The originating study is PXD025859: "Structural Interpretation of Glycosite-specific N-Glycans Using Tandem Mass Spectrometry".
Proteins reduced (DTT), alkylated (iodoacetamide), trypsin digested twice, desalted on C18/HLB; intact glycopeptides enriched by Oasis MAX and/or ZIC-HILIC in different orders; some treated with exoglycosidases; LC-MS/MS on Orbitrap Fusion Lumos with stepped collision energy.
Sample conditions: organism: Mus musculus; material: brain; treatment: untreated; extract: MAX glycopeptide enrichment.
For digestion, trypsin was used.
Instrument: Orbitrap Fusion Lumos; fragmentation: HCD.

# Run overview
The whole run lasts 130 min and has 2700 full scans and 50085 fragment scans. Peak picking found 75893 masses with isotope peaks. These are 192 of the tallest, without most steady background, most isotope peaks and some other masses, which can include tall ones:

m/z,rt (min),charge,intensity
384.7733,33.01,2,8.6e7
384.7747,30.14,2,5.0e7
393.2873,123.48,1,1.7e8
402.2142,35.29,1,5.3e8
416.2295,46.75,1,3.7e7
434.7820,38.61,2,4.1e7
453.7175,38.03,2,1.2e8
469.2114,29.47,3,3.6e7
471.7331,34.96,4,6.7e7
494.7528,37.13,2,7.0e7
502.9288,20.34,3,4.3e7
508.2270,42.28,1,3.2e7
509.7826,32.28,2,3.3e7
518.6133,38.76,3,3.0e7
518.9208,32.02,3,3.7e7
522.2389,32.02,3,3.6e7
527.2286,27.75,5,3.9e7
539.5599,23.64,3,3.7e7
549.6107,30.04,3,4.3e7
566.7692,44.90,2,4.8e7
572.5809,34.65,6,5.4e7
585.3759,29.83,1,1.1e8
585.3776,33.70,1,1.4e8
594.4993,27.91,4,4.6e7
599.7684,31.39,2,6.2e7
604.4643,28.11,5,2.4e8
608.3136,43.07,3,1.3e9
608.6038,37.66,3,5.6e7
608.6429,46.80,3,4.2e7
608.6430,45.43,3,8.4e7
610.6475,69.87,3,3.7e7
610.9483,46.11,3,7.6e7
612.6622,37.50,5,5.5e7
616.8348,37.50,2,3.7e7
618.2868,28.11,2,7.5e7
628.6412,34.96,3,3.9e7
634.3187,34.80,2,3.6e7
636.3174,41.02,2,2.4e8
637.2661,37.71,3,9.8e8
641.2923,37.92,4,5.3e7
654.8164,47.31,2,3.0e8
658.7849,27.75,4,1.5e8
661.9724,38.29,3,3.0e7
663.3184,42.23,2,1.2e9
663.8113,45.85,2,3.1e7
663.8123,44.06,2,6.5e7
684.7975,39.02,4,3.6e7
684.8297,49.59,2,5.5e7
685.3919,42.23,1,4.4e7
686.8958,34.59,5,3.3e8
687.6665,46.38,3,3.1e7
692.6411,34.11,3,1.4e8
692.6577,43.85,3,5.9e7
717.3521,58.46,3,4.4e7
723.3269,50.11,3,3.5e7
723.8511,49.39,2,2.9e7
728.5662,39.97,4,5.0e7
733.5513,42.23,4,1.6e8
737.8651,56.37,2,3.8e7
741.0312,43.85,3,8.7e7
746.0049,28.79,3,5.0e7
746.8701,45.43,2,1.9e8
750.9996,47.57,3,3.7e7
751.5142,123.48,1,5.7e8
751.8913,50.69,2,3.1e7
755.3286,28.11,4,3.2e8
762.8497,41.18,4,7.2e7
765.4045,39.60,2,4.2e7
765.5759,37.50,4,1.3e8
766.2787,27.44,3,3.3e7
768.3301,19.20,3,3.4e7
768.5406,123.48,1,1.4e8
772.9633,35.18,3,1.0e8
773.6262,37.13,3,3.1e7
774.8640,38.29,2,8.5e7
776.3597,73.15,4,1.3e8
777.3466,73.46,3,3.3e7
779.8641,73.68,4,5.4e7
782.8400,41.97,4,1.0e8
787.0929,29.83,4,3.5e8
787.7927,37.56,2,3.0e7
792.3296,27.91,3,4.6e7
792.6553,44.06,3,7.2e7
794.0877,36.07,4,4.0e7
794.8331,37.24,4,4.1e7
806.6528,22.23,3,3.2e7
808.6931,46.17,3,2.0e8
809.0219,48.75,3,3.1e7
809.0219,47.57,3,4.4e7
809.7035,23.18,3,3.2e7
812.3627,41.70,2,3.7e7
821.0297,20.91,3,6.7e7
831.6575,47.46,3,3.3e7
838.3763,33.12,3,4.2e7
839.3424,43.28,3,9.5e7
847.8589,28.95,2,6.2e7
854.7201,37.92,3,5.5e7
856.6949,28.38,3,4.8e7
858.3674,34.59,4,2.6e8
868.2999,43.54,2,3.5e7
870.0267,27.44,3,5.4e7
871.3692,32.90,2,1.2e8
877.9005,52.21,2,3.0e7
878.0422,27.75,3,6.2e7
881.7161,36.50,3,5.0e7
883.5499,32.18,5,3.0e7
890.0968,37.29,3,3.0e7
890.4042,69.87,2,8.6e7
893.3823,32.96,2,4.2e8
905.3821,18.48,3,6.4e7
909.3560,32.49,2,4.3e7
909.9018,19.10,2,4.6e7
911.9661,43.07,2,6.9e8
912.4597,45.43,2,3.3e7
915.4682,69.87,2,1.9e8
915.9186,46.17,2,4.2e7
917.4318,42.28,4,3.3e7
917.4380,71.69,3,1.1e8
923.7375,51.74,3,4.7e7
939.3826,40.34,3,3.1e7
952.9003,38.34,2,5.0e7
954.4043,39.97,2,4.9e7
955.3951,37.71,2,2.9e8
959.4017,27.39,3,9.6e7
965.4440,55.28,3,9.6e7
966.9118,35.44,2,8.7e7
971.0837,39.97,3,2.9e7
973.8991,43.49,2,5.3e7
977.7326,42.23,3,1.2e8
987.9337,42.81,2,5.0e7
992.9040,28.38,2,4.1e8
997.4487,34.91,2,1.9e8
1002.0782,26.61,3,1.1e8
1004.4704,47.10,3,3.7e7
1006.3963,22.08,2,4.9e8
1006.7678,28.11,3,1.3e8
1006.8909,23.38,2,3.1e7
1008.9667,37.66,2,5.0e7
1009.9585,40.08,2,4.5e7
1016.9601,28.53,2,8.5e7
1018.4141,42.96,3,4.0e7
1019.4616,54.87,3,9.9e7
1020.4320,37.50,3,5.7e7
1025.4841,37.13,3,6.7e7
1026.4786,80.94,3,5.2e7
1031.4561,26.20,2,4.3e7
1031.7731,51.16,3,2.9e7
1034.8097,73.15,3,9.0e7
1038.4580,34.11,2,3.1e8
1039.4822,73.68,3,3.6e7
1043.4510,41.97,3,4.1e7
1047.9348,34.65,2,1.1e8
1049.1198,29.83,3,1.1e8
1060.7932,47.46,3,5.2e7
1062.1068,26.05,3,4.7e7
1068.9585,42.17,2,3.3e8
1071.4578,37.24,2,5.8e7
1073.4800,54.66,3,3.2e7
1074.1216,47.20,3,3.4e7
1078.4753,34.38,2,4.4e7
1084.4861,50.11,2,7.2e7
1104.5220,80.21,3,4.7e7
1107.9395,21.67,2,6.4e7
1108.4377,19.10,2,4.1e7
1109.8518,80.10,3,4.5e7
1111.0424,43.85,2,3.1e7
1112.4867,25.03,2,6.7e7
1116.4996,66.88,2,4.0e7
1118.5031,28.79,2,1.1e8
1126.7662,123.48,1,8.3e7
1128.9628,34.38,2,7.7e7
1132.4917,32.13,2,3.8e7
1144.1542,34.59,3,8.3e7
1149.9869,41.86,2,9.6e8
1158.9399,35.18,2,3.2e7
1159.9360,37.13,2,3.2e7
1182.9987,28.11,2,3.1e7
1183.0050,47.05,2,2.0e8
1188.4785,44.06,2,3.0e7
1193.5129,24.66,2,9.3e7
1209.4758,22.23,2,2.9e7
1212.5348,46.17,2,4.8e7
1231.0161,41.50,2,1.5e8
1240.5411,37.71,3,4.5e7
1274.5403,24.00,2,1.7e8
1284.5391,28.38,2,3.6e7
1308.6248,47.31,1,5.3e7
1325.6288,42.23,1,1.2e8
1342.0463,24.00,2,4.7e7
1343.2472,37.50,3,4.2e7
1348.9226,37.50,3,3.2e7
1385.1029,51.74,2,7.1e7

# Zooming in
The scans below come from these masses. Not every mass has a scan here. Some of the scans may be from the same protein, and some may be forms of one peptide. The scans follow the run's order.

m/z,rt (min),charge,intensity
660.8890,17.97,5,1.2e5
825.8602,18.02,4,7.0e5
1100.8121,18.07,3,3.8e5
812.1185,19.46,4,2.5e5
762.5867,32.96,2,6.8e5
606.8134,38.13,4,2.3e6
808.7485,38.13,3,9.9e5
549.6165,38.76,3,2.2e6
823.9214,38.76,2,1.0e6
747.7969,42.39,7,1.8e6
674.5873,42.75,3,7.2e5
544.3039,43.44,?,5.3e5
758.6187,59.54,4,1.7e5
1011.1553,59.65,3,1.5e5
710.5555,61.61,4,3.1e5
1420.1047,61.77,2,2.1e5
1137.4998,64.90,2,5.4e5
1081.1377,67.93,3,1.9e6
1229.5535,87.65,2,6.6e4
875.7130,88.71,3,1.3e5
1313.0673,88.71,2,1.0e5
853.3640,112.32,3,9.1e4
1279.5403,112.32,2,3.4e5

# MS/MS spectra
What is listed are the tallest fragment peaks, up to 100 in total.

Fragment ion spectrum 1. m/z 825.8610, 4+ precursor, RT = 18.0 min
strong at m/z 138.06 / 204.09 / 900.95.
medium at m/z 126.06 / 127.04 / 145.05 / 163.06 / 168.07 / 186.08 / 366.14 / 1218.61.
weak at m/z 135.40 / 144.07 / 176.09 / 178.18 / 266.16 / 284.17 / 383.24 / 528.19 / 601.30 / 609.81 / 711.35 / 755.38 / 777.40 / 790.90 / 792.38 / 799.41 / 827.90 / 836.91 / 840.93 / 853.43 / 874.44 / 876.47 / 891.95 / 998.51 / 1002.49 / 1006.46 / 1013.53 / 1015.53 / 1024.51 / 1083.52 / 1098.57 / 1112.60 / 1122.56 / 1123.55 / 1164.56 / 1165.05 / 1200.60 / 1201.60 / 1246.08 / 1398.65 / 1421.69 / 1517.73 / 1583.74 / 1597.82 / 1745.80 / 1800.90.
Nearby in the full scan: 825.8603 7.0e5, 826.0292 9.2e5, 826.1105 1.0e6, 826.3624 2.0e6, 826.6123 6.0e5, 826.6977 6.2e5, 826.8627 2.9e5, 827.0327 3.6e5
Peak assignments:
mz,ion
284.17,y2 +HK
383.24,y3 +V
777.40,y6 +HQE
876.47,y7 +V
1013.53,y8 +H
1112.60,y9 +V
266.16,y2-H2O
138.06,HexNAc fragment oxonium
144.07,HexNAc fragment oxonium
168.07,HexNAc-2H2O oxonium
186.08,HexNAc-H2O oxonium
204.09,HexNAc oxonium
366.14,HexHexNAc oxonium
528.19,Hex2HexNAc oxonium
799.41,Y0^2
900.95,Y1^2
1002.49,Y2^2
1083.52,Y3^2
1597.82,Y0
1800.90,Y1
Call: VGN(+1702.58)NTVHVHQEVHK
Probability: 90%
From: Dickkopf-related protein 3 (Dkk3, Q9QUN9)

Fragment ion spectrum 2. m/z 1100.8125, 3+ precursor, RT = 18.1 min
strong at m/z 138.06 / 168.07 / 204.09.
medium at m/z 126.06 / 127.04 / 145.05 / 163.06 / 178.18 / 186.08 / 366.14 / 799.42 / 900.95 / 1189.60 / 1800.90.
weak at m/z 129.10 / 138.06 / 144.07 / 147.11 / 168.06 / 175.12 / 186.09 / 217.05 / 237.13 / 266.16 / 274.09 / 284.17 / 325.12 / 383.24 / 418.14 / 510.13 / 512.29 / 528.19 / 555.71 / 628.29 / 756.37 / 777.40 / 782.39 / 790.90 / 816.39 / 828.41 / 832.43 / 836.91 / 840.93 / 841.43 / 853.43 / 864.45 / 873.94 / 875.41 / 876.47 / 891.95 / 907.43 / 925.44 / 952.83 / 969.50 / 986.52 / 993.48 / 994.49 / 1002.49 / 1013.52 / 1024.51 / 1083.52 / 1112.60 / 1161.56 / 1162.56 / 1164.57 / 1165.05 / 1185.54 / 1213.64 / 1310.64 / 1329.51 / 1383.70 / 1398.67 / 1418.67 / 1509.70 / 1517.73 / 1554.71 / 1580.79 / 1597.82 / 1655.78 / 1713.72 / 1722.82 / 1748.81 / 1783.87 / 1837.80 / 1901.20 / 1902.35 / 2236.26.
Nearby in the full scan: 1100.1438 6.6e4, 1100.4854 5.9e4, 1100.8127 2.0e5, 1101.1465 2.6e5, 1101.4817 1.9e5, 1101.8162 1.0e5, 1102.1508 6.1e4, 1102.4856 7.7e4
Peak assignments:
mz,ion
147.11,y1 +K
284.17,y2 +H
383.24,y3 +V
512.29,y4 +E
777.40,y6 +HQ
876.47,y7 +V
1013.52,y8 +H
1112.60,y9 +V
1213.64,y10 +T
266.16,y2-H2O
1310.64,y11-NH3
129.10,a2
138.06,HexNAc fragment oxonium
144.07,HexNAc fragment oxonium
168.07,HexNAc-2H2O oxonium
186.08,HexNAc-H2O oxonium
204.09,HexNAc oxonium
366.14,HexHexNAc oxonium
528.19,Hex2HexNAc oxonium
799.42,Y0^2
900.95,Y1^2
1002.49,Y2^2
1083.52,Y3^2
1597.82,Y0
1800.90,Y1
237.13,int(VH)
Call: VGN(+1702.58)NTVHVHQEVHK
Probability: 90%
From: Dickkopf-related protein 3 (Dkk3, Q9QUN9)

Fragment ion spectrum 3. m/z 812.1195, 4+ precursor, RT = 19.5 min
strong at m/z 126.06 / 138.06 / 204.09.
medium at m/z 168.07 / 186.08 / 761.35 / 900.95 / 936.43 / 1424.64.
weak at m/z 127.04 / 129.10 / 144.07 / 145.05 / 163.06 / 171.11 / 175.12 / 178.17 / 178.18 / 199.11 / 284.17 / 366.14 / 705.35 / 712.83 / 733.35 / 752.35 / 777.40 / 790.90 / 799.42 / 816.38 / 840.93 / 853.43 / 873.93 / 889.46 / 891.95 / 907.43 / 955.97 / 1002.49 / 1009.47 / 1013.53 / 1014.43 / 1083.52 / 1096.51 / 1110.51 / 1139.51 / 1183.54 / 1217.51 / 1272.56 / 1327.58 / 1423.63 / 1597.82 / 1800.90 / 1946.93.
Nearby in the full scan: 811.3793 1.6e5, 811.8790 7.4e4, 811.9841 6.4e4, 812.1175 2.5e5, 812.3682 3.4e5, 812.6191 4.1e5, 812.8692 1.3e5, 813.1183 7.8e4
Peak assignments:
mz,ion
284.17,y2 +HK
777.40,y6
1013.53,y8 +HV
129.10,a2
138.06,HexNAc fragment oxonium
144.07,HexNAc fragment oxonium
168.07,HexNAc-2H2O oxonium
186.08,HexNAc-H2O oxonium
204.09,HexNAc oxonium
366.14,HexHexNAc oxonium
799.42,Y0^2
900.95,Y1^2
1002.49,Y2^2
1083.52,Y3^2
1597.82,Y0
1800.90,Y1
1946.93,Y1+Fuc
Call: VGNNTVHVHQEVHK, glycosylated (about 1648 Da of glycan, composition uncertain)
Probability: 90%
From: Dickkopf-related protein 3 (Dkk3, Q9QUN9)

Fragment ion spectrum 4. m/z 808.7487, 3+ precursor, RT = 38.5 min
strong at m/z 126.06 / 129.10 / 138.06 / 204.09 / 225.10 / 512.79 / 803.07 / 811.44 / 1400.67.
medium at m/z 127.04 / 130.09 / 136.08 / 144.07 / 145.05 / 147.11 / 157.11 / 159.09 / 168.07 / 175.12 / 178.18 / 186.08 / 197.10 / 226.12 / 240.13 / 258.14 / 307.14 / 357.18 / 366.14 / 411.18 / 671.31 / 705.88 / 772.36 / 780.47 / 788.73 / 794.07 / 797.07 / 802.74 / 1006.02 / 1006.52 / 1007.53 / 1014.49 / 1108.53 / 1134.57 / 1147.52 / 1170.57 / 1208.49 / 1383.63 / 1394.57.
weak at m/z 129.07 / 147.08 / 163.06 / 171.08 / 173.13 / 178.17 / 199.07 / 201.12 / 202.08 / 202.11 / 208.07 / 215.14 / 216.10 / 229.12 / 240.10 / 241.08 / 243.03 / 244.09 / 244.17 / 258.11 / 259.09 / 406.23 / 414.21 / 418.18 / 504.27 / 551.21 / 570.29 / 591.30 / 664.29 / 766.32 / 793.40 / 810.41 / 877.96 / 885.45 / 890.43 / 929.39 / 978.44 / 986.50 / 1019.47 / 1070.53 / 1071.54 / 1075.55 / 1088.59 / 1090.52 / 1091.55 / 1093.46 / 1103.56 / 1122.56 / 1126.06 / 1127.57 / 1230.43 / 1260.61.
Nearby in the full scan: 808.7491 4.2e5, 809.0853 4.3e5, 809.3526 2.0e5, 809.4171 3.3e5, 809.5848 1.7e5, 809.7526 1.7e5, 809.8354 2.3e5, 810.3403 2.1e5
Peak assignments:
mz,ion
175.12,y1 +R
811.44,y7
406.23,y7^2
512.79,y9^2 +GR
570.29,y10^2 +D
705.88,y13^2 +LSA
1006.02,y19^2
1070.53,y20^2 +E
1134.57,y21^2 +Q
414.21,b3 +RQE
671.31,b6 +GAE
772.36,b7 +T
885.45,b8 +L
1014.49,b9 +E
1127.57,b10 +L
1400.67,b13 +SAD
1006.52,b19^2
157.11,y1-H2O
1007.53,y9-NH3
504.27,y9-NH3^2
1122.56,y10-NH3
1126.06,y21-NH3^2
1383.63,b13-NH3
986.50,a9
802.74,prec-H2O^3
803.07,prec-NH3^3
240.10,int(EGA-H2O)
244.09,int(ADG)
258.11,int(EGA)
Call: RQEGAETLELSADGRPVTTHTR
Probability: 99%
From: Vesicular glutamate transporter 1 (Slc17a7, Q3TXX4)

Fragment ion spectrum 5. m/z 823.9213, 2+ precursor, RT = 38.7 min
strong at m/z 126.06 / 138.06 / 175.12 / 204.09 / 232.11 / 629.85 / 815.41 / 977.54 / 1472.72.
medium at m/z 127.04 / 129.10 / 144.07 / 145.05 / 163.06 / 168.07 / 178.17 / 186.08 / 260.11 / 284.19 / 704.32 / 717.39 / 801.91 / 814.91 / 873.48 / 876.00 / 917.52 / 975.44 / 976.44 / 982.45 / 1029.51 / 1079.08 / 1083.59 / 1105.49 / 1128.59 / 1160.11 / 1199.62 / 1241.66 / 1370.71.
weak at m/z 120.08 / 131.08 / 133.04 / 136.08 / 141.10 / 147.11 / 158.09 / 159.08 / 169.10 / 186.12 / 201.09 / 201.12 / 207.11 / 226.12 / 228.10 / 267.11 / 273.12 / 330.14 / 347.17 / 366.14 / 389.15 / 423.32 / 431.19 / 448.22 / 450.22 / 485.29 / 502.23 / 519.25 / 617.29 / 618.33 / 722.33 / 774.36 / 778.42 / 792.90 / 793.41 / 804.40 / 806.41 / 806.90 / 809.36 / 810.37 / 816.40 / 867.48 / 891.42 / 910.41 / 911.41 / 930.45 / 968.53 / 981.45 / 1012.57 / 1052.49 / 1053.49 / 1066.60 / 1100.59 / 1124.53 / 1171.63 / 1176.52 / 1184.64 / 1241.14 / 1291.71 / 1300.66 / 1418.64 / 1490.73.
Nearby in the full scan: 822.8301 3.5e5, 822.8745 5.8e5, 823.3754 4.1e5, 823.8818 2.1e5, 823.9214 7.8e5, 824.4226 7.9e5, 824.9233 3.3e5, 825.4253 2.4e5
Peak assignments:
mz,ion
175.12,y1 +R
347.17,y3 +GD
448.22,y4 +T
519.25,y5 +A
717.39,y7 +VV
873.48,y9 +GV
629.85,y13^2
260.11,b2 +C(+57.02)V
389.15,b3 +E
774.36,b7
930.45,b9 +GV
1029.51,b10 +V
1128.59,b11 +V
1199.62,b12 +A
1300.66,b13 +T
1472.72,b15 +GD
158.09,y1-NH3
273.12,y2-NH3
330.14,y3-NH3
431.19,y4-NH3
502.23,y5-NH3
1083.59,y11-NH3
1184.64,y12-NH3
1241.66,y13-NH3
1370.71,y14-NH3
133.04,a1
232.11,a2
1100.59,a11
1171.63,a12
814.91,prec-H2O^2
815.41,prec-NH3^2
Call: C(+57.02)VEGTARGVVVATGDR
Probability: 99%
From: Sodium/potassium-transporting ATPase subunit alpha-3 (Atp1a3, Q6PIC6)

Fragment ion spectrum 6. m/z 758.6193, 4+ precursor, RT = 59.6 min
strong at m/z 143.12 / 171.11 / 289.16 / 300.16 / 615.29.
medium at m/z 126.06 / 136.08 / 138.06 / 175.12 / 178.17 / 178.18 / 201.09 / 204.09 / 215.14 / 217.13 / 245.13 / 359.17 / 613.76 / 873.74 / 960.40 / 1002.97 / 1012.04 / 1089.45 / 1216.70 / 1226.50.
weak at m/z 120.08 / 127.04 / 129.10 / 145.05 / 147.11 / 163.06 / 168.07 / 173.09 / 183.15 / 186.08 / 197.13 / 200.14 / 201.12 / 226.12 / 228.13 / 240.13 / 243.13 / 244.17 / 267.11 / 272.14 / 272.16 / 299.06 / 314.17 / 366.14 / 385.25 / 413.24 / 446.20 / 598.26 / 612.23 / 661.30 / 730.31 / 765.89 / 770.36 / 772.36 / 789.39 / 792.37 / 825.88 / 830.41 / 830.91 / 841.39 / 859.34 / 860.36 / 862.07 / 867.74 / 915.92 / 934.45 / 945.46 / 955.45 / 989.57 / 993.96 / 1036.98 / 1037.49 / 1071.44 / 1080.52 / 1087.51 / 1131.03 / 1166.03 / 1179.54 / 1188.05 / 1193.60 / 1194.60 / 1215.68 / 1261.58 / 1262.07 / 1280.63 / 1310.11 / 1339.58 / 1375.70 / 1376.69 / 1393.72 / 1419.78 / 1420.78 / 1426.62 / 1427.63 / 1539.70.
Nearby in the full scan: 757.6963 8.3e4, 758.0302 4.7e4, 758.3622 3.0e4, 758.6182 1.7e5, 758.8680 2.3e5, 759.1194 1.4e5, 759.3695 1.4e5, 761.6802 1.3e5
Peak assignments:
mz,ion
175.12,y1 +R
289.16,y2 +N
615.29,y5 +PND
730.31,y6 +D
960.40,y8 +TE
1089.45,y9 +E
1226.50,y10 +H
613.76,y10^2
1339.58,y11 +I
1426.62,y12 +S
1539.70,y13 +L
770.36,y13^2
915.92,y15^2 +YQ
1036.98,y17^2 +NK
1087.51,y18^2 +T
1131.03,y19^2 +S
1188.05,y20^2 +N
792.37,y20^3
1261.58,y21^2 +F
841.39,y21^3
1310.11,y22^2 +P
873.74,y22^3
171.11,b2 +VA
300.16,b3 +E
413.24,b4 +I
272.14,y2-NH3
598.26,y5-NH3
1071.44,y9-H2O
661.30,y11-H2O^2
825.88,y14-NH3^2
1179.54,y20-NH3^2
143.12,a2
272.16,a3
385.25,a4
173.09,int(AE-CO)
201.09,int(AE)
201.12,int(LS)
215.14,int(EI-CO)
217.13,int(PF-CO)
243.13,int(EI)
245.13,int(PF)
267.11,int(HE)
314.17,int(AEI)
359.17,int(PFN)
446.20,int(PFNS)
120.08,immonium F
136.08,immonium Y
1427.63,y12 M+1
Call: VAEIPFNSTNKYQLSIHETEDPNDNR
Probability: 99%
From: Sodium/potassium-transporting ATPase subunit alpha-3 (Atp1a3, Q6PIC6)

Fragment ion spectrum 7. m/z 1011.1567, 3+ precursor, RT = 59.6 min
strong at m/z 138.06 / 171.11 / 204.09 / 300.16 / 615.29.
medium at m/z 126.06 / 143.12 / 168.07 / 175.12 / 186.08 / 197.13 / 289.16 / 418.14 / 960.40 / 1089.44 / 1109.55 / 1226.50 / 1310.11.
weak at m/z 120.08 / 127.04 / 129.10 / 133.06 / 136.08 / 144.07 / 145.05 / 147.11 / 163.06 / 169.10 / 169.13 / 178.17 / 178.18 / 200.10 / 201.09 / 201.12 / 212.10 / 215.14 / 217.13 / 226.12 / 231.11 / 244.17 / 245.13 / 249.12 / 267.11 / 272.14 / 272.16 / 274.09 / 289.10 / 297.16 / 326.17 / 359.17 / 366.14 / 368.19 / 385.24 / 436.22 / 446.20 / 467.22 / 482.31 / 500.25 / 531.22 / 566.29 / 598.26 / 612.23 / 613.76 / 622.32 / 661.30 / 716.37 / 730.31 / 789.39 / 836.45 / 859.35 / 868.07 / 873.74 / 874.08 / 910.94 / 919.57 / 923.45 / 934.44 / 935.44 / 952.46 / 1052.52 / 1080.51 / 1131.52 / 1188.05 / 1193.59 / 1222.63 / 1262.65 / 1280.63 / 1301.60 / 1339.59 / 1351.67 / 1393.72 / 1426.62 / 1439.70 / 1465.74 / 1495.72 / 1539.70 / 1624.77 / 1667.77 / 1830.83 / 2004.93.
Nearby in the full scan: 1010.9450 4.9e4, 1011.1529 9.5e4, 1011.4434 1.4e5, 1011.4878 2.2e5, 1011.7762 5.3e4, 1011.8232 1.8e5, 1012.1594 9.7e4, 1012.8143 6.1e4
Same neutral mass as scan 6, in a different charge state and at about the same time. Recurring here: that scan's y9, y10, y10^2, y11, y12, y13, y20^2 and y22^2.
Peak assignments:
mz,ion
175.12,y1 +R
289.16,y2 +N
615.29,y5 +PND
730.31,y6 +D
859.35,y7 +E
960.40,y8 +T
1089.44,y9 +E
1226.50,y10 +H
613.76,y10^2
1339.59,y11 +I
1426.62,y12 +S
1539.70,y13 +L
1667.77,y14 +Q
1830.83,y15 +Y
1188.05,y20^2
1310.11,y22^2 +PF
171.11,b2 +VA
300.16,b3 +E
272.14,y2-NH3
598.26,y5-NH3
661.30,y11-H2O^2
1301.60,y22-NH3^2
143.12,a2
272.16,a3
201.09,int(AE)
201.12,int(LS)
212.10,int(PN)
217.13,int(PF-CO)
245.13,int(PF)
267.11,int(HE)
359.17,int(PFN)
446.20,int(PFNS)
467.22,int(SIHE)
120.08,immonium F
136.08,immonium Y
Call: VAEIPFNSTNKYQLSIHETEDPNDNR
Probability: 99%
From: Sodium/potassium-transporting ATPase subunit alpha-3 (Atp1a3, Q6PIC6)

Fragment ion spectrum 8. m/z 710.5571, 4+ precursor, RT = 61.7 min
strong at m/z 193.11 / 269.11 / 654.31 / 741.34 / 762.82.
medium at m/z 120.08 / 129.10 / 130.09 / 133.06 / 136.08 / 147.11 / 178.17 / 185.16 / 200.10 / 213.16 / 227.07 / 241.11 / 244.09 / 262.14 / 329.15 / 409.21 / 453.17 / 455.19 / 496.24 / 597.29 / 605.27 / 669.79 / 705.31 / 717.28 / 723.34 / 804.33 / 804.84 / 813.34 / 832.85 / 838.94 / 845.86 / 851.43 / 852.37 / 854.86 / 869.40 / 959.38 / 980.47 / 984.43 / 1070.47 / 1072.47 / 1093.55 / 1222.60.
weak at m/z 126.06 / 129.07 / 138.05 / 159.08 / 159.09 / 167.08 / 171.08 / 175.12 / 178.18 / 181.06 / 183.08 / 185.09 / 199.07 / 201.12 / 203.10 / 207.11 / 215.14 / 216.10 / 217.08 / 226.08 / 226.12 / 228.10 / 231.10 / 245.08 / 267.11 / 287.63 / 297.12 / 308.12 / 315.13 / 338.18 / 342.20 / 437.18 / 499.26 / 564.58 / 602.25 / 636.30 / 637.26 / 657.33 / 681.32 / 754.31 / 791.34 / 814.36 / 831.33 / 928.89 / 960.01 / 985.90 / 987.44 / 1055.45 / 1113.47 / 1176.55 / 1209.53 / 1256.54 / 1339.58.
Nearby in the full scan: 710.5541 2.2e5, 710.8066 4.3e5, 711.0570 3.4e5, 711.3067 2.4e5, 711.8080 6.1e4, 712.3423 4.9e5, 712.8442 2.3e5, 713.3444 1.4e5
Peak assignments:
mz,ion
147.11,y1 +K
262.14,y2 +D
409.21,y3 +F
496.24,y4 +S
597.29,y5 +T
654.31,y6 +G
741.34,y7 +S
869.40,y8 +Q
984.43,y9 +D
1113.47,y10 +E
269.11,b2 +HM
455.19,b3 +W
228.10,b3^2
602.25,b4 +F
717.28,b5 +D
831.33,b6 +N
959.38,b7 +Q
1072.47,b8 +I
1209.53,b9 +H
605.27,b9^2
669.79,b10^2 +E
705.31,b11^2 +A
762.82,b12^2 +D
813.34,b13^2 +T
985.90,b16^2 +TED
129.10,y1-H2O
130.09,y1-NH3
636.30,y6-H2O
723.34,y7-H2O
852.37,y8-NH3
437.18,b3-H2O
1055.45,b8-NH3
754.31,b12-NH3^2
804.33,b13-H2O^2
854.86,b14-H2O^2
241.11,a2
159.08,int(GT)
185.09,int(TT-H2O)
199.07,int(DT-H2O)
203.10,int(TT)
216.10,int(QS)
217.08,int(DT)
227.07,int(ED-H2O)
231.10,int(TE)
244.09,int(DQ)
245.08,int(ED)
267.11,int(HE)
453.17,int(HEAD)
120.08,immonium F
159.09,immonium W
804.84,b13-H2O^2 M+1
Call: HMWFDNQIHEADTTEDQSGTSFDK
Probability: 99%
From: Sodium/potassium-transporting ATPase subunit alpha-3 (Atp1a3, Q6PIC6)

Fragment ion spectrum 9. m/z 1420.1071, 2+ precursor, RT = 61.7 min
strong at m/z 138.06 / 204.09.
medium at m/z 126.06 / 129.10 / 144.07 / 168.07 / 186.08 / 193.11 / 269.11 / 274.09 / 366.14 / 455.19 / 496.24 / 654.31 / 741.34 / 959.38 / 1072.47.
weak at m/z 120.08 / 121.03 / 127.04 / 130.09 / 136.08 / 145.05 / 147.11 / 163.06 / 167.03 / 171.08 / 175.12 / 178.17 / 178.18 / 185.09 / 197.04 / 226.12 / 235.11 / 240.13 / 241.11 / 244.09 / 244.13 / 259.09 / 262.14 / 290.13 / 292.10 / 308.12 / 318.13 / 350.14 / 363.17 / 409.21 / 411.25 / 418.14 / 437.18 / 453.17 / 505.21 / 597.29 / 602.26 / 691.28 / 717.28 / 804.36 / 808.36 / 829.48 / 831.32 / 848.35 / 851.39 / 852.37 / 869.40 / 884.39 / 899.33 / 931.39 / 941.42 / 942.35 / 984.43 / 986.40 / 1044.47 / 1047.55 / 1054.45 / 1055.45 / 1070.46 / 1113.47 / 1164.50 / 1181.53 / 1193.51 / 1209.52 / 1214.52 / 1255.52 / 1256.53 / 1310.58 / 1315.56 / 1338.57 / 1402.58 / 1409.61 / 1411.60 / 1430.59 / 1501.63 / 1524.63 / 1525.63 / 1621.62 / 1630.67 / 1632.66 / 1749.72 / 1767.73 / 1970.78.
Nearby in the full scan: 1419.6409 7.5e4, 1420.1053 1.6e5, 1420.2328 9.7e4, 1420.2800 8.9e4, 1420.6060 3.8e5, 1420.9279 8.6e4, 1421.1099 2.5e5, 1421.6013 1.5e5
The same neutral mass as scan 8, in a different charge state and at about the same time. The peaks in common include that scan's y3, y4, y5, y6, y7, y8, y9 and y10.
Peak assignments:
mz,ion
147.11,y1 +K
262.14,y2 +D
409.21,y3 +F
496.24,y4 +S
597.29,y5 +T
654.31,y6 +G
741.34,y7 +S
869.40,y8 +Q
984.43,y9 +D
1113.47,y10 +E
1214.52,y11 +T
1315.56,y12 +T
1430.59,y13 +D
1501.63,y14 +A
1630.67,y15 +E
1767.73,y16 +H
269.11,b2 +HM
455.19,b3 +W
602.26,b4 +F
717.28,b5 +D
831.32,b6 +N
959.38,b7 +Q
1072.47,b8 +I
1209.52,b9 +H
1338.57,b10 +E
1409.61,b11 +A
1524.63,b12 +D
1970.78,b16
129.10,y1-H2O
130.09,y1-NH3
244.13,y2-H2O
851.39,y8-H2O
852.37,y8-NH3
1749.72,y16-H2O
437.18,b3-H2O
942.35,b7-NH3
1054.45,b8-H2O
1055.45,b8-NH3
241.11,a2
931.39,a7
1044.47,a8
1181.53,a9
1310.58,a10
1411.60,prec-NH3^2
318.13,int(DTT)
350.14,int(SFD)
453.17,int(HEAD)
505.21,int(FDNQ)
120.08,immonium F
1525.63,b12 M+1
Call: HMWFDNQIHEADTTEDQSGTSFDK
Probability: 99%
From: Sodium/potassium-transporting ATPase subunit alpha-3 (Atp1a3, Q6PIC6)

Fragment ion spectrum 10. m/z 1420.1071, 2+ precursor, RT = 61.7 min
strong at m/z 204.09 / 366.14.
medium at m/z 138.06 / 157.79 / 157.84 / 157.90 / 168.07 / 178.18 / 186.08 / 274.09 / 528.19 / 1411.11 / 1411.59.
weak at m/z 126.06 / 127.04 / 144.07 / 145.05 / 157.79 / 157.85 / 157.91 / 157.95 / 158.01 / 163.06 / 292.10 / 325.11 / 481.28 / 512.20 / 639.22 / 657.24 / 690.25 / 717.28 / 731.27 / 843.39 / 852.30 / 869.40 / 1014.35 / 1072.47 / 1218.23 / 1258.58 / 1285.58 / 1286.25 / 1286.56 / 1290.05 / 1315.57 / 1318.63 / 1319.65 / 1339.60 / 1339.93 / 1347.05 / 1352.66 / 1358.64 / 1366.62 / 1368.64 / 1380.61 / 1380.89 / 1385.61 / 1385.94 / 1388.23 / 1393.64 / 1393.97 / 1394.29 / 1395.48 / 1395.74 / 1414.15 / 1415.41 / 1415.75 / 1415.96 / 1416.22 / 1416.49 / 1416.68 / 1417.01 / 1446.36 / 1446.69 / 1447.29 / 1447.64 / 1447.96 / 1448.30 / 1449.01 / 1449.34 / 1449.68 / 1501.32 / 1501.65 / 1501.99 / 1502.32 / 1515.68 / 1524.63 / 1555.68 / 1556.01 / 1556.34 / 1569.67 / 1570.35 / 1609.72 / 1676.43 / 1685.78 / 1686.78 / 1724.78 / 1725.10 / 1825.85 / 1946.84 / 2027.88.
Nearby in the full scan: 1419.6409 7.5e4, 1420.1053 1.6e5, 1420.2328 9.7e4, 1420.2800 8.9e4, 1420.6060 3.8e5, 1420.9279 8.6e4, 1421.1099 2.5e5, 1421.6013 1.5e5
Same precursor as scan 9 and at about the same time. The peaks in common include that scan's b5, b8, b12, y8 and y12.
Peak assignments:
mz,ion
869.40,y8
1315.57,y12
717.28,b5
1072.47,b8 +NQI
1524.63,b12
1347.05,b23^2
1411.11,prec-H2O^2
1411.59,prec-NH3^2
Call: HMWFDNQIHEADTTEDQSGTSFDK
Probability: 60%
From: Sodium/potassium-transporting ATPase subunit alpha-3 (Atp1a3, Q6PIC6), if the peptide is right

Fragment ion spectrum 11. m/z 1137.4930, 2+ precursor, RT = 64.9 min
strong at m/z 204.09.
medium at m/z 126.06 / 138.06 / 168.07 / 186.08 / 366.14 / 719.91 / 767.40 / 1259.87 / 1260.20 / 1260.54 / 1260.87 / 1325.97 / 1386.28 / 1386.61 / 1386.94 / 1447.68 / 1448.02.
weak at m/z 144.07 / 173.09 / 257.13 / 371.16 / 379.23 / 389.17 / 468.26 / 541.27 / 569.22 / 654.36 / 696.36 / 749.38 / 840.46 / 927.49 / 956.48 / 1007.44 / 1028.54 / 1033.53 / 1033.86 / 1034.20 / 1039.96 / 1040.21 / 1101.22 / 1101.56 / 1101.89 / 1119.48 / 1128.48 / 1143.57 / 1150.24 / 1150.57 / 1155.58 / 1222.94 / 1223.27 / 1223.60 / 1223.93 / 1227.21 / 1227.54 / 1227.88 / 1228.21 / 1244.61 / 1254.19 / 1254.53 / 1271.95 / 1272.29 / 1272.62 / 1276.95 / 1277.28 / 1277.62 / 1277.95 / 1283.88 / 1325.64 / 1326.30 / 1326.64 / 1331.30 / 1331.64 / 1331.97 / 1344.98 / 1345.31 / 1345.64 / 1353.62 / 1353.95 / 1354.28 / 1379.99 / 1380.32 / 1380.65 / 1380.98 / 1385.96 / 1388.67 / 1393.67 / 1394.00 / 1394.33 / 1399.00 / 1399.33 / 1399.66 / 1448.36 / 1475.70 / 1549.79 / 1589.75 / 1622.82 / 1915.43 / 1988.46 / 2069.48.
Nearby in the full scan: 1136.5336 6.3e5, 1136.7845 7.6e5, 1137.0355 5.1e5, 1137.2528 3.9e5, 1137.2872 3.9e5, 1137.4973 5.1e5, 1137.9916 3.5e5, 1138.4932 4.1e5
Peak assignments:
mz,ion
257.13,y2 +TH
541.27,y5 +NAV
654.36,y6 +I
840.46,y8 +SV
927.49,y9 +S
1028.54,y10 +T
1143.57,y11 +D
1244.61,y12 +T
1331.64,y13 +S
1388.67,y14 +G
1475.70,y15 +S
1589.75,y16 +N
1007.44,y19^2 +TYC(+57.02)
1128.48,prec-H2O^2
Call: METYC(+57.02)NSGSTDTSSVINAVTH
Probability: 90%
From: D-beta-hydroxybutyrate dehydrogenase, mitochondrial (Bdh1, Q80XN0)

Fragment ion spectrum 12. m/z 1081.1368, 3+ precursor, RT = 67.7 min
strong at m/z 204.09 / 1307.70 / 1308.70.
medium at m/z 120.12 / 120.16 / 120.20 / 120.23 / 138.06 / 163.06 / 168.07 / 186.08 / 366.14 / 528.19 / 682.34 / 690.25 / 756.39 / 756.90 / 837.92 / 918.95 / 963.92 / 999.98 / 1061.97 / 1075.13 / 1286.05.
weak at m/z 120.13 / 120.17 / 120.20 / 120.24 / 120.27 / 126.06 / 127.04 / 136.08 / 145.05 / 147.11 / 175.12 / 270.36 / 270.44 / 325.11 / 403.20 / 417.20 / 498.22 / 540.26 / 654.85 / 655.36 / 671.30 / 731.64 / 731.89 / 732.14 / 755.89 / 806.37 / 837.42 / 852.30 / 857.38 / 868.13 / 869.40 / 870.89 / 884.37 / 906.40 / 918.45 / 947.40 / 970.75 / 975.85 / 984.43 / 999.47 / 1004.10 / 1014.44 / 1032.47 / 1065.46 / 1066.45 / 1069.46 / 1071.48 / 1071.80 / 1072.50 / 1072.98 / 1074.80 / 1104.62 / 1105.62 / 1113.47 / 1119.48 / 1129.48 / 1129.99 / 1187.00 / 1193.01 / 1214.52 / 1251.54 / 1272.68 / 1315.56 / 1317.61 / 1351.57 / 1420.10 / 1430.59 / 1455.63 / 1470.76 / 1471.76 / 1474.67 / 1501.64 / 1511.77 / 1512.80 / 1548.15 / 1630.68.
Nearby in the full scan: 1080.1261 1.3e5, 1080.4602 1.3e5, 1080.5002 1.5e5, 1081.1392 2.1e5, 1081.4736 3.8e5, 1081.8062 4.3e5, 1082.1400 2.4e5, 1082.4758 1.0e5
Against scan 9, this peptide measures about 402.19 Da heavier. The peaks in common include scan 9's y8, y9, y10, y11, y12, y13, y14 and y15. Shifted by that mass: scan 9's b2 to 671.30 (b6 here), b3 to 857.38 (b7 here), b5 to 1119.48 (b9 here), b8 to 1474.67 (b12 here).
Peak assignments:
mz,ion
147.11,y1 +K
869.40,y8
984.43,y9 +D
1113.47,y10 +E
1214.52,y11 +T
1315.56,y12 +T
1430.59,y13 +D
1501.64,y14 +A
1630.68,y15 +E
884.37,y16^2 +H
1061.97,y19^2 +NQI
1193.01,y21^2 +FD
1286.05,y22^2 +W
1351.57,y23^2 +M
1420.10,y24^2 +H
1455.63,y25^2 +A
970.75,y25^3
403.20,b4
540.26,b5 +H
671.30,b6 +M
857.38,b7 +W
1119.48,b9 +FD
1474.67,b12 +NQI
806.37,b13^2 +H
870.89,b14^2 +E
906.40,b15^2 +A
963.92,b16^2 +D
1014.44,b17^2 +T
1129.48,b19^2 +TE
1187.00,b20^2 +D
1548.15,b27^2
1075.13,prec-H2O^3
1129.99,b19^2 M+1
Call: MTVAHMWFDNQIHEADTTEDQSGTSFDK
Probability: 99%
From: Sodium/potassium-transporting ATPase subunit alpha-3 (Atp1a3, Q6PIC6)

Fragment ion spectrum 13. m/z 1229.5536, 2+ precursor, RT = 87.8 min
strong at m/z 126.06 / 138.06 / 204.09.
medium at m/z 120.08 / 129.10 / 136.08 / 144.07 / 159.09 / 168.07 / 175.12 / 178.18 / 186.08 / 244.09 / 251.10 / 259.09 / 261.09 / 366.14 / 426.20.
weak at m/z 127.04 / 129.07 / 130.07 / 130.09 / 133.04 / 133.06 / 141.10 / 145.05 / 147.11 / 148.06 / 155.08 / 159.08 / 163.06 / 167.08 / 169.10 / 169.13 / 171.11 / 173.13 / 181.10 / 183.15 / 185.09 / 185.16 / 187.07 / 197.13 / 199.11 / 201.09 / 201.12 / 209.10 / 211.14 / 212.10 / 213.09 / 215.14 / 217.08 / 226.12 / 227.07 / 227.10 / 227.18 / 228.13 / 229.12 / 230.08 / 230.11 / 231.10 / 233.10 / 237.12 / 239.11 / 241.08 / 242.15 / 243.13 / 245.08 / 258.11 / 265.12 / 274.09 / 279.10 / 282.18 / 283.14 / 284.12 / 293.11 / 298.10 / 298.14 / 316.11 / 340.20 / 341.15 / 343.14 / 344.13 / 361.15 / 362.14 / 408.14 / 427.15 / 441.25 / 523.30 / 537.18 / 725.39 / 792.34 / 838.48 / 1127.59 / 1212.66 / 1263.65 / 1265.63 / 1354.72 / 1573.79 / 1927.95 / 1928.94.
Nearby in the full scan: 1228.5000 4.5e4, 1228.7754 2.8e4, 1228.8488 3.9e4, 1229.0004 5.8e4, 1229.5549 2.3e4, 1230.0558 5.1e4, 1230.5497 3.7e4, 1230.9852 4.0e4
Against scan 11, this peptide measures about 184.12 Da heavier. Shifted by that mass: scan 11's y2 to 441.25 (y4 here), y5 to 725.39 (y7 here), y6 to 838.48 (y8 here), y10 to 1212.66 (y12 here).
Peak assignments:
mz,ion
340.20,y3 +HAL
441.25,y4 +T
725.39,y7 +NAV
838.48,y8 +I
1212.66,y12
261.09,b2 +ME
362.14,b3 +T
344.13,b3-H2O
233.10,a2
133.04,immonium C(cam)
136.08,immonium Y
Call: METYC(+57.02)NSGSTDTSSVINAVTHAL
Probability: 90%
From: D-beta-hydroxybutyrate dehydrogenase, mitochondrial (Bdh1, Q80XN0)

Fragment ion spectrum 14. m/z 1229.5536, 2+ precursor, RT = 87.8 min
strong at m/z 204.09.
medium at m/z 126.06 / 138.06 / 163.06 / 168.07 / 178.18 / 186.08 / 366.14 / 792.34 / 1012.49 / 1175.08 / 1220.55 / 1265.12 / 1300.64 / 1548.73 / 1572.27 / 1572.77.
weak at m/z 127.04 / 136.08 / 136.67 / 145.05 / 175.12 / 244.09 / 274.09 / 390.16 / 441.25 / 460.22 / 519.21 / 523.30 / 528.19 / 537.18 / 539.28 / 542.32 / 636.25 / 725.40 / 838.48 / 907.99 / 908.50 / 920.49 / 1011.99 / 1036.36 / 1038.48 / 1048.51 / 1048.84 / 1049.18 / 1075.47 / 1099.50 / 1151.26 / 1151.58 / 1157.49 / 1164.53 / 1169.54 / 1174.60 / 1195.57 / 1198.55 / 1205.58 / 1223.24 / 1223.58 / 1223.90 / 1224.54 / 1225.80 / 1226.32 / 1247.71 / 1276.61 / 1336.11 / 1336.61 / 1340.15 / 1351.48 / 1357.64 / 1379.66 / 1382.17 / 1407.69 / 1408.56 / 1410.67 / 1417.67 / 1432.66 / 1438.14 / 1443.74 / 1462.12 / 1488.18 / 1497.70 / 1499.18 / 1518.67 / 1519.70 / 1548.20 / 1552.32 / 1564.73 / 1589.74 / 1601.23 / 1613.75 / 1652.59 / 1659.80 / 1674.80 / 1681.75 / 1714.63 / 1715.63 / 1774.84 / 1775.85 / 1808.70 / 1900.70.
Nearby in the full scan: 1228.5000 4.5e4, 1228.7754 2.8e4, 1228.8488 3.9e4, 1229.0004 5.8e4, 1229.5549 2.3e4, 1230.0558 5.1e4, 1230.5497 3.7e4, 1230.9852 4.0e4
The same precursor as scan 13 and at about the same time. Recurring here: scan 13's y4, y7 and y8.
Peak assignments:
mz,ion
441.25,y4
725.40,y7 +NAV
838.48,y8 +I
1572.77,y16
1659.80,y17 +S
1099.50,y21^2
1220.55,prec-H2O^2
136.08,immonium Y
Call: METYC(+57.02)NSGSTDTSSVINAVTHAL
Probability: 70%
From: D-beta-hydroxybutyrate dehydrogenase, mitochondrial (Bdh1, Q80XN0), if the peptide is right

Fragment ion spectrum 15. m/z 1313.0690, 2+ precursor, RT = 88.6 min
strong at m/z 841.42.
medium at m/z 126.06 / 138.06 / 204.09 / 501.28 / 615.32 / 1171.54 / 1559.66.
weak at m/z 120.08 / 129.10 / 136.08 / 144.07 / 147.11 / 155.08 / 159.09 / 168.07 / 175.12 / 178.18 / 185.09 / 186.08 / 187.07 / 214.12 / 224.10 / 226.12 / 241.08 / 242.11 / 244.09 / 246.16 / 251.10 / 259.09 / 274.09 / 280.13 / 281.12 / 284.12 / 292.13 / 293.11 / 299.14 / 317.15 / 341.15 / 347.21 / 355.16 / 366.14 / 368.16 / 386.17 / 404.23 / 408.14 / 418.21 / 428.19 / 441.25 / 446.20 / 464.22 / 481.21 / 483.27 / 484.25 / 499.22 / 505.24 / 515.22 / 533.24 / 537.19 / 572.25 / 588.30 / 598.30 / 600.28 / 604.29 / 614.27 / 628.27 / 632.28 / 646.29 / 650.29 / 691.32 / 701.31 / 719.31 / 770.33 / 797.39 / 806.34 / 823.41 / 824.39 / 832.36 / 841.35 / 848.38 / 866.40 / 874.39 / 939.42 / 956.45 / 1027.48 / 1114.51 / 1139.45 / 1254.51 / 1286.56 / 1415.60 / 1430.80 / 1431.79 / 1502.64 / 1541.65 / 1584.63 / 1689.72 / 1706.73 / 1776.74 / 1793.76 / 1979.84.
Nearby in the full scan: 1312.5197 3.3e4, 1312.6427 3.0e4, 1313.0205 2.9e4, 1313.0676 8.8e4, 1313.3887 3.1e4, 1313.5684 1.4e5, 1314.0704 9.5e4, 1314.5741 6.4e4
Peak assignments:
mz,ion
175.12,y1 +R
246.16,y2 +A
347.21,y3 +T
404.23,y4 +G
501.28,y5 +P
615.32,y6 +N
841.42,y8 +PE
956.45,y9 +D
1027.48,y10 +A
1114.51,y11 +S
1171.54,y12 +G
1286.56,y13 +D
1415.60,y14 +E
1502.64,y15 +S
1559.66,y16 +G
1706.73,y17 +F
1793.76,y18 +S
1979.84,y19 +W
355.16,b4
499.22,b6 +SG
646.29,b7 +F
832.36,b8 +W
483.27,y5-H2O
484.25,y5-NH3
598.30,y6-NH3
823.41,y8-H2O
824.39,y8-NH3
939.42,y9-NH3
1541.65,y16-H2O
1776.74,y18-NH3
280.13,b3-H2O
481.21,b6-H2O
628.27,b7-H2O
155.08,int(PG)
185.09,int(SP)
187.07,int(AD)
224.10,int(SPG-H2O)
242.11,int(SPG)
244.09,int(EN)
284.12,int(ADP)
292.13,int(SGF)
299.14,int(PGSG)
341.15,int(PEN)
446.20,int(PGSGF)
632.28,int(PGSGFW)
120.08,immonium F
159.09,immonium W
Call: (+42.01)-ASPGSGFWSFGSEDGSADPENPGTAR
Probability: 99%
From: Glutamate decarboxylase 2 (Gad2, P48320)

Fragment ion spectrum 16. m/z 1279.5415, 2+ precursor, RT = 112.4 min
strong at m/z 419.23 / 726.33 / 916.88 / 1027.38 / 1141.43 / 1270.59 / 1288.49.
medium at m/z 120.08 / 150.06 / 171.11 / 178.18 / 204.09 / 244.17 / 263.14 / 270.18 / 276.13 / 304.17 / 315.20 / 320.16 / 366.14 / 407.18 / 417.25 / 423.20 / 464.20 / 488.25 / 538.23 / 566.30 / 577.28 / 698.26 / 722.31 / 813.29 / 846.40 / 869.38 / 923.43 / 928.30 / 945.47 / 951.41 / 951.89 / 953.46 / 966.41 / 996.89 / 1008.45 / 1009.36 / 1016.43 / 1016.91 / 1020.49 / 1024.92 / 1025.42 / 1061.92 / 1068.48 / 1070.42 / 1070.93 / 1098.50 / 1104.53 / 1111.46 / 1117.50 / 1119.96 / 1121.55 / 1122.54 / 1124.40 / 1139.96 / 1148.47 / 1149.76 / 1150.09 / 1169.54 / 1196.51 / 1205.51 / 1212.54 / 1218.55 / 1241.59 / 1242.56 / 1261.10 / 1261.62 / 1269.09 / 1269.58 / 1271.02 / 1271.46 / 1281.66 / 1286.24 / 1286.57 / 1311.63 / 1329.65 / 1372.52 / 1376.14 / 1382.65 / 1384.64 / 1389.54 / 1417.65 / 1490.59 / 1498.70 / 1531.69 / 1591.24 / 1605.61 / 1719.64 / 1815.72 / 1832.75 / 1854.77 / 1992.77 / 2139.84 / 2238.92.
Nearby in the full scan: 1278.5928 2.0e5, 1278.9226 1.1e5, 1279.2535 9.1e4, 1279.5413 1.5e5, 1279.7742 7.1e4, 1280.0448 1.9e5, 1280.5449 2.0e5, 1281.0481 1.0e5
Peak assignments:
mz,ion
150.06,y1 +M
263.14,y2 +L
320.16,y3 +G
419.23,y4 +V
566.30,y5 +F
726.33,y6 +C(+57.02)
953.46,y8 +NL
1068.48,y9 +D
1169.54,y10 +T
1270.59,y11 +T
1417.65,y12 +F
1531.69,y13 +N
276.13,b3 +GFA
423.20,b4 +F
538.23,b5 +D
698.26,b6 +C(+57.02)
813.29,b7 +D
1027.38,b9 +DV
1141.43,b10 +N
1288.49,b11 +F
1389.54,b12 +T
1490.59,b13 +T
1605.61,b14 +D
1832.75,b16 +NL
1992.77,b17 +C(+57.02)
2139.84,b18 +F
2238.92,b19 +V
1124.40,b10-NH3
1271.46,b11-NH3
1372.52,b12-NH3
1815.72,b16-NH3
1271.02,prec-NH3^2
171.11,int(GL)
270.18,int(VGL)
304.17,int(FVG)
407.18,int(C(+57.02)FV)
417.25,int(FVGL)
464.20,int(C(+57.02)FVG)
120.08,immonium F
Call: GFAFDC(+57.02)DDVNFTTDNLC(+57.02)FVGLM
Probability: 99%
From: Sodium/potassium-transporting ATPase subunit alpha-3 (Atp1a3, Q6PIC6)

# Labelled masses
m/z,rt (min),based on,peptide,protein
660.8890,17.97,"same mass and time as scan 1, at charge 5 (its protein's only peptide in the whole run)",VGN(+1702.58)NTVHVHQEVHK,Dkk3 (rests on one peptide)
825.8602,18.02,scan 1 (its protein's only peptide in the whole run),VGN(+1702.58)NTVHVHQEVHK,Dkk3 (rests on one peptide)
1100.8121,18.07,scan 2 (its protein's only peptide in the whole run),VGN(+1702.58)NTVHVHQEVHK,Dkk3 (rests on one peptide)
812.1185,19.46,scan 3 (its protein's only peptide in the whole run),"VGNNTVHVHQEVHK, glycosylated (about 1648 Da of glycan, composition uncertain)",Dkk3 (rests on one peptide)
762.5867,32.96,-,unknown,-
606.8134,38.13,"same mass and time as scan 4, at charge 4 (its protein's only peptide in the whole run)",RQEGAETLELSADGRPVTTHTR,Slc17a7 (rests on one peptide)
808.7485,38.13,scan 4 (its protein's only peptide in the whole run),RQEGAETLELSADGRPVTTHTR,Slc17a7 (rests on one peptide)
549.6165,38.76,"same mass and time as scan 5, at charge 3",C(+57.02)VEGTARGVVVATGDR,Atp1a3
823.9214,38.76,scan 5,C(+57.02)VEGTARGVVVATGDR,Atp1a3
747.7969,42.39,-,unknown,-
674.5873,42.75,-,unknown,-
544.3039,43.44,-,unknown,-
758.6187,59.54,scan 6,VAEIPFNSTNKYQLSIHETEDPNDNR,Atp1a3
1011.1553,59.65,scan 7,VAEIPFNSTNKYQLSIHETEDPNDNR,Atp1a3
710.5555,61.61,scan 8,HMWFDNQIHEADTTEDQSGTSFDK,Atp1a3
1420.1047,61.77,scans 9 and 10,HMWFDNQIHEADTTEDQSGTSFDK,Atp1a3
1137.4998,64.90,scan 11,METYC(+57.02)NSGSTDTSSVINAVTH,Bdh1
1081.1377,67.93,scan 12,MTVAHMWFDNQIHEADTTEDQSGTSFDK,Atp1a3
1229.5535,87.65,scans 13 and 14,METYC(+57.02)NSGSTDTSSVINAVTHAL,Bdh1
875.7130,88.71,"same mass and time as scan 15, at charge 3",(+42.01)-ASPGSGFWSFGSEDGSADPENPGTAR,Gad2
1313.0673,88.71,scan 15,(+42.01)-ASPGSGFWSFGSEDGSADPENPGTAR,Gad2
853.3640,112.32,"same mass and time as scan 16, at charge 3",GFAFDC(+57.02)DDVNFTTDNLC(+57.02)FVGLM,Atp1a3
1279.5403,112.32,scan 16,GFAFDC(+57.02)DDVNFTTDNLC(+57.02)FVGLM,Atp1a3

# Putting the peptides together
- Scans 5, 6, 7, 8, 9, 12 and 16: 5 peptides of Sodium/potassium-transporting ATPase subunit alpha-3 (Atp1a3, Q6PIC6). These scans cover residues 239-254, 376-403, 467-492 and 558-579 of its 1013 residues. Scan 10 may belong here too.
- Scans 11 and 13: 2 peptides of D-beta-hydroxybutyrate dehydrogenase, mitochondrial (Bdh1, Q80XN0). These scans cover residues 284-306 of its 343 residues. Scan 14 may belong here too.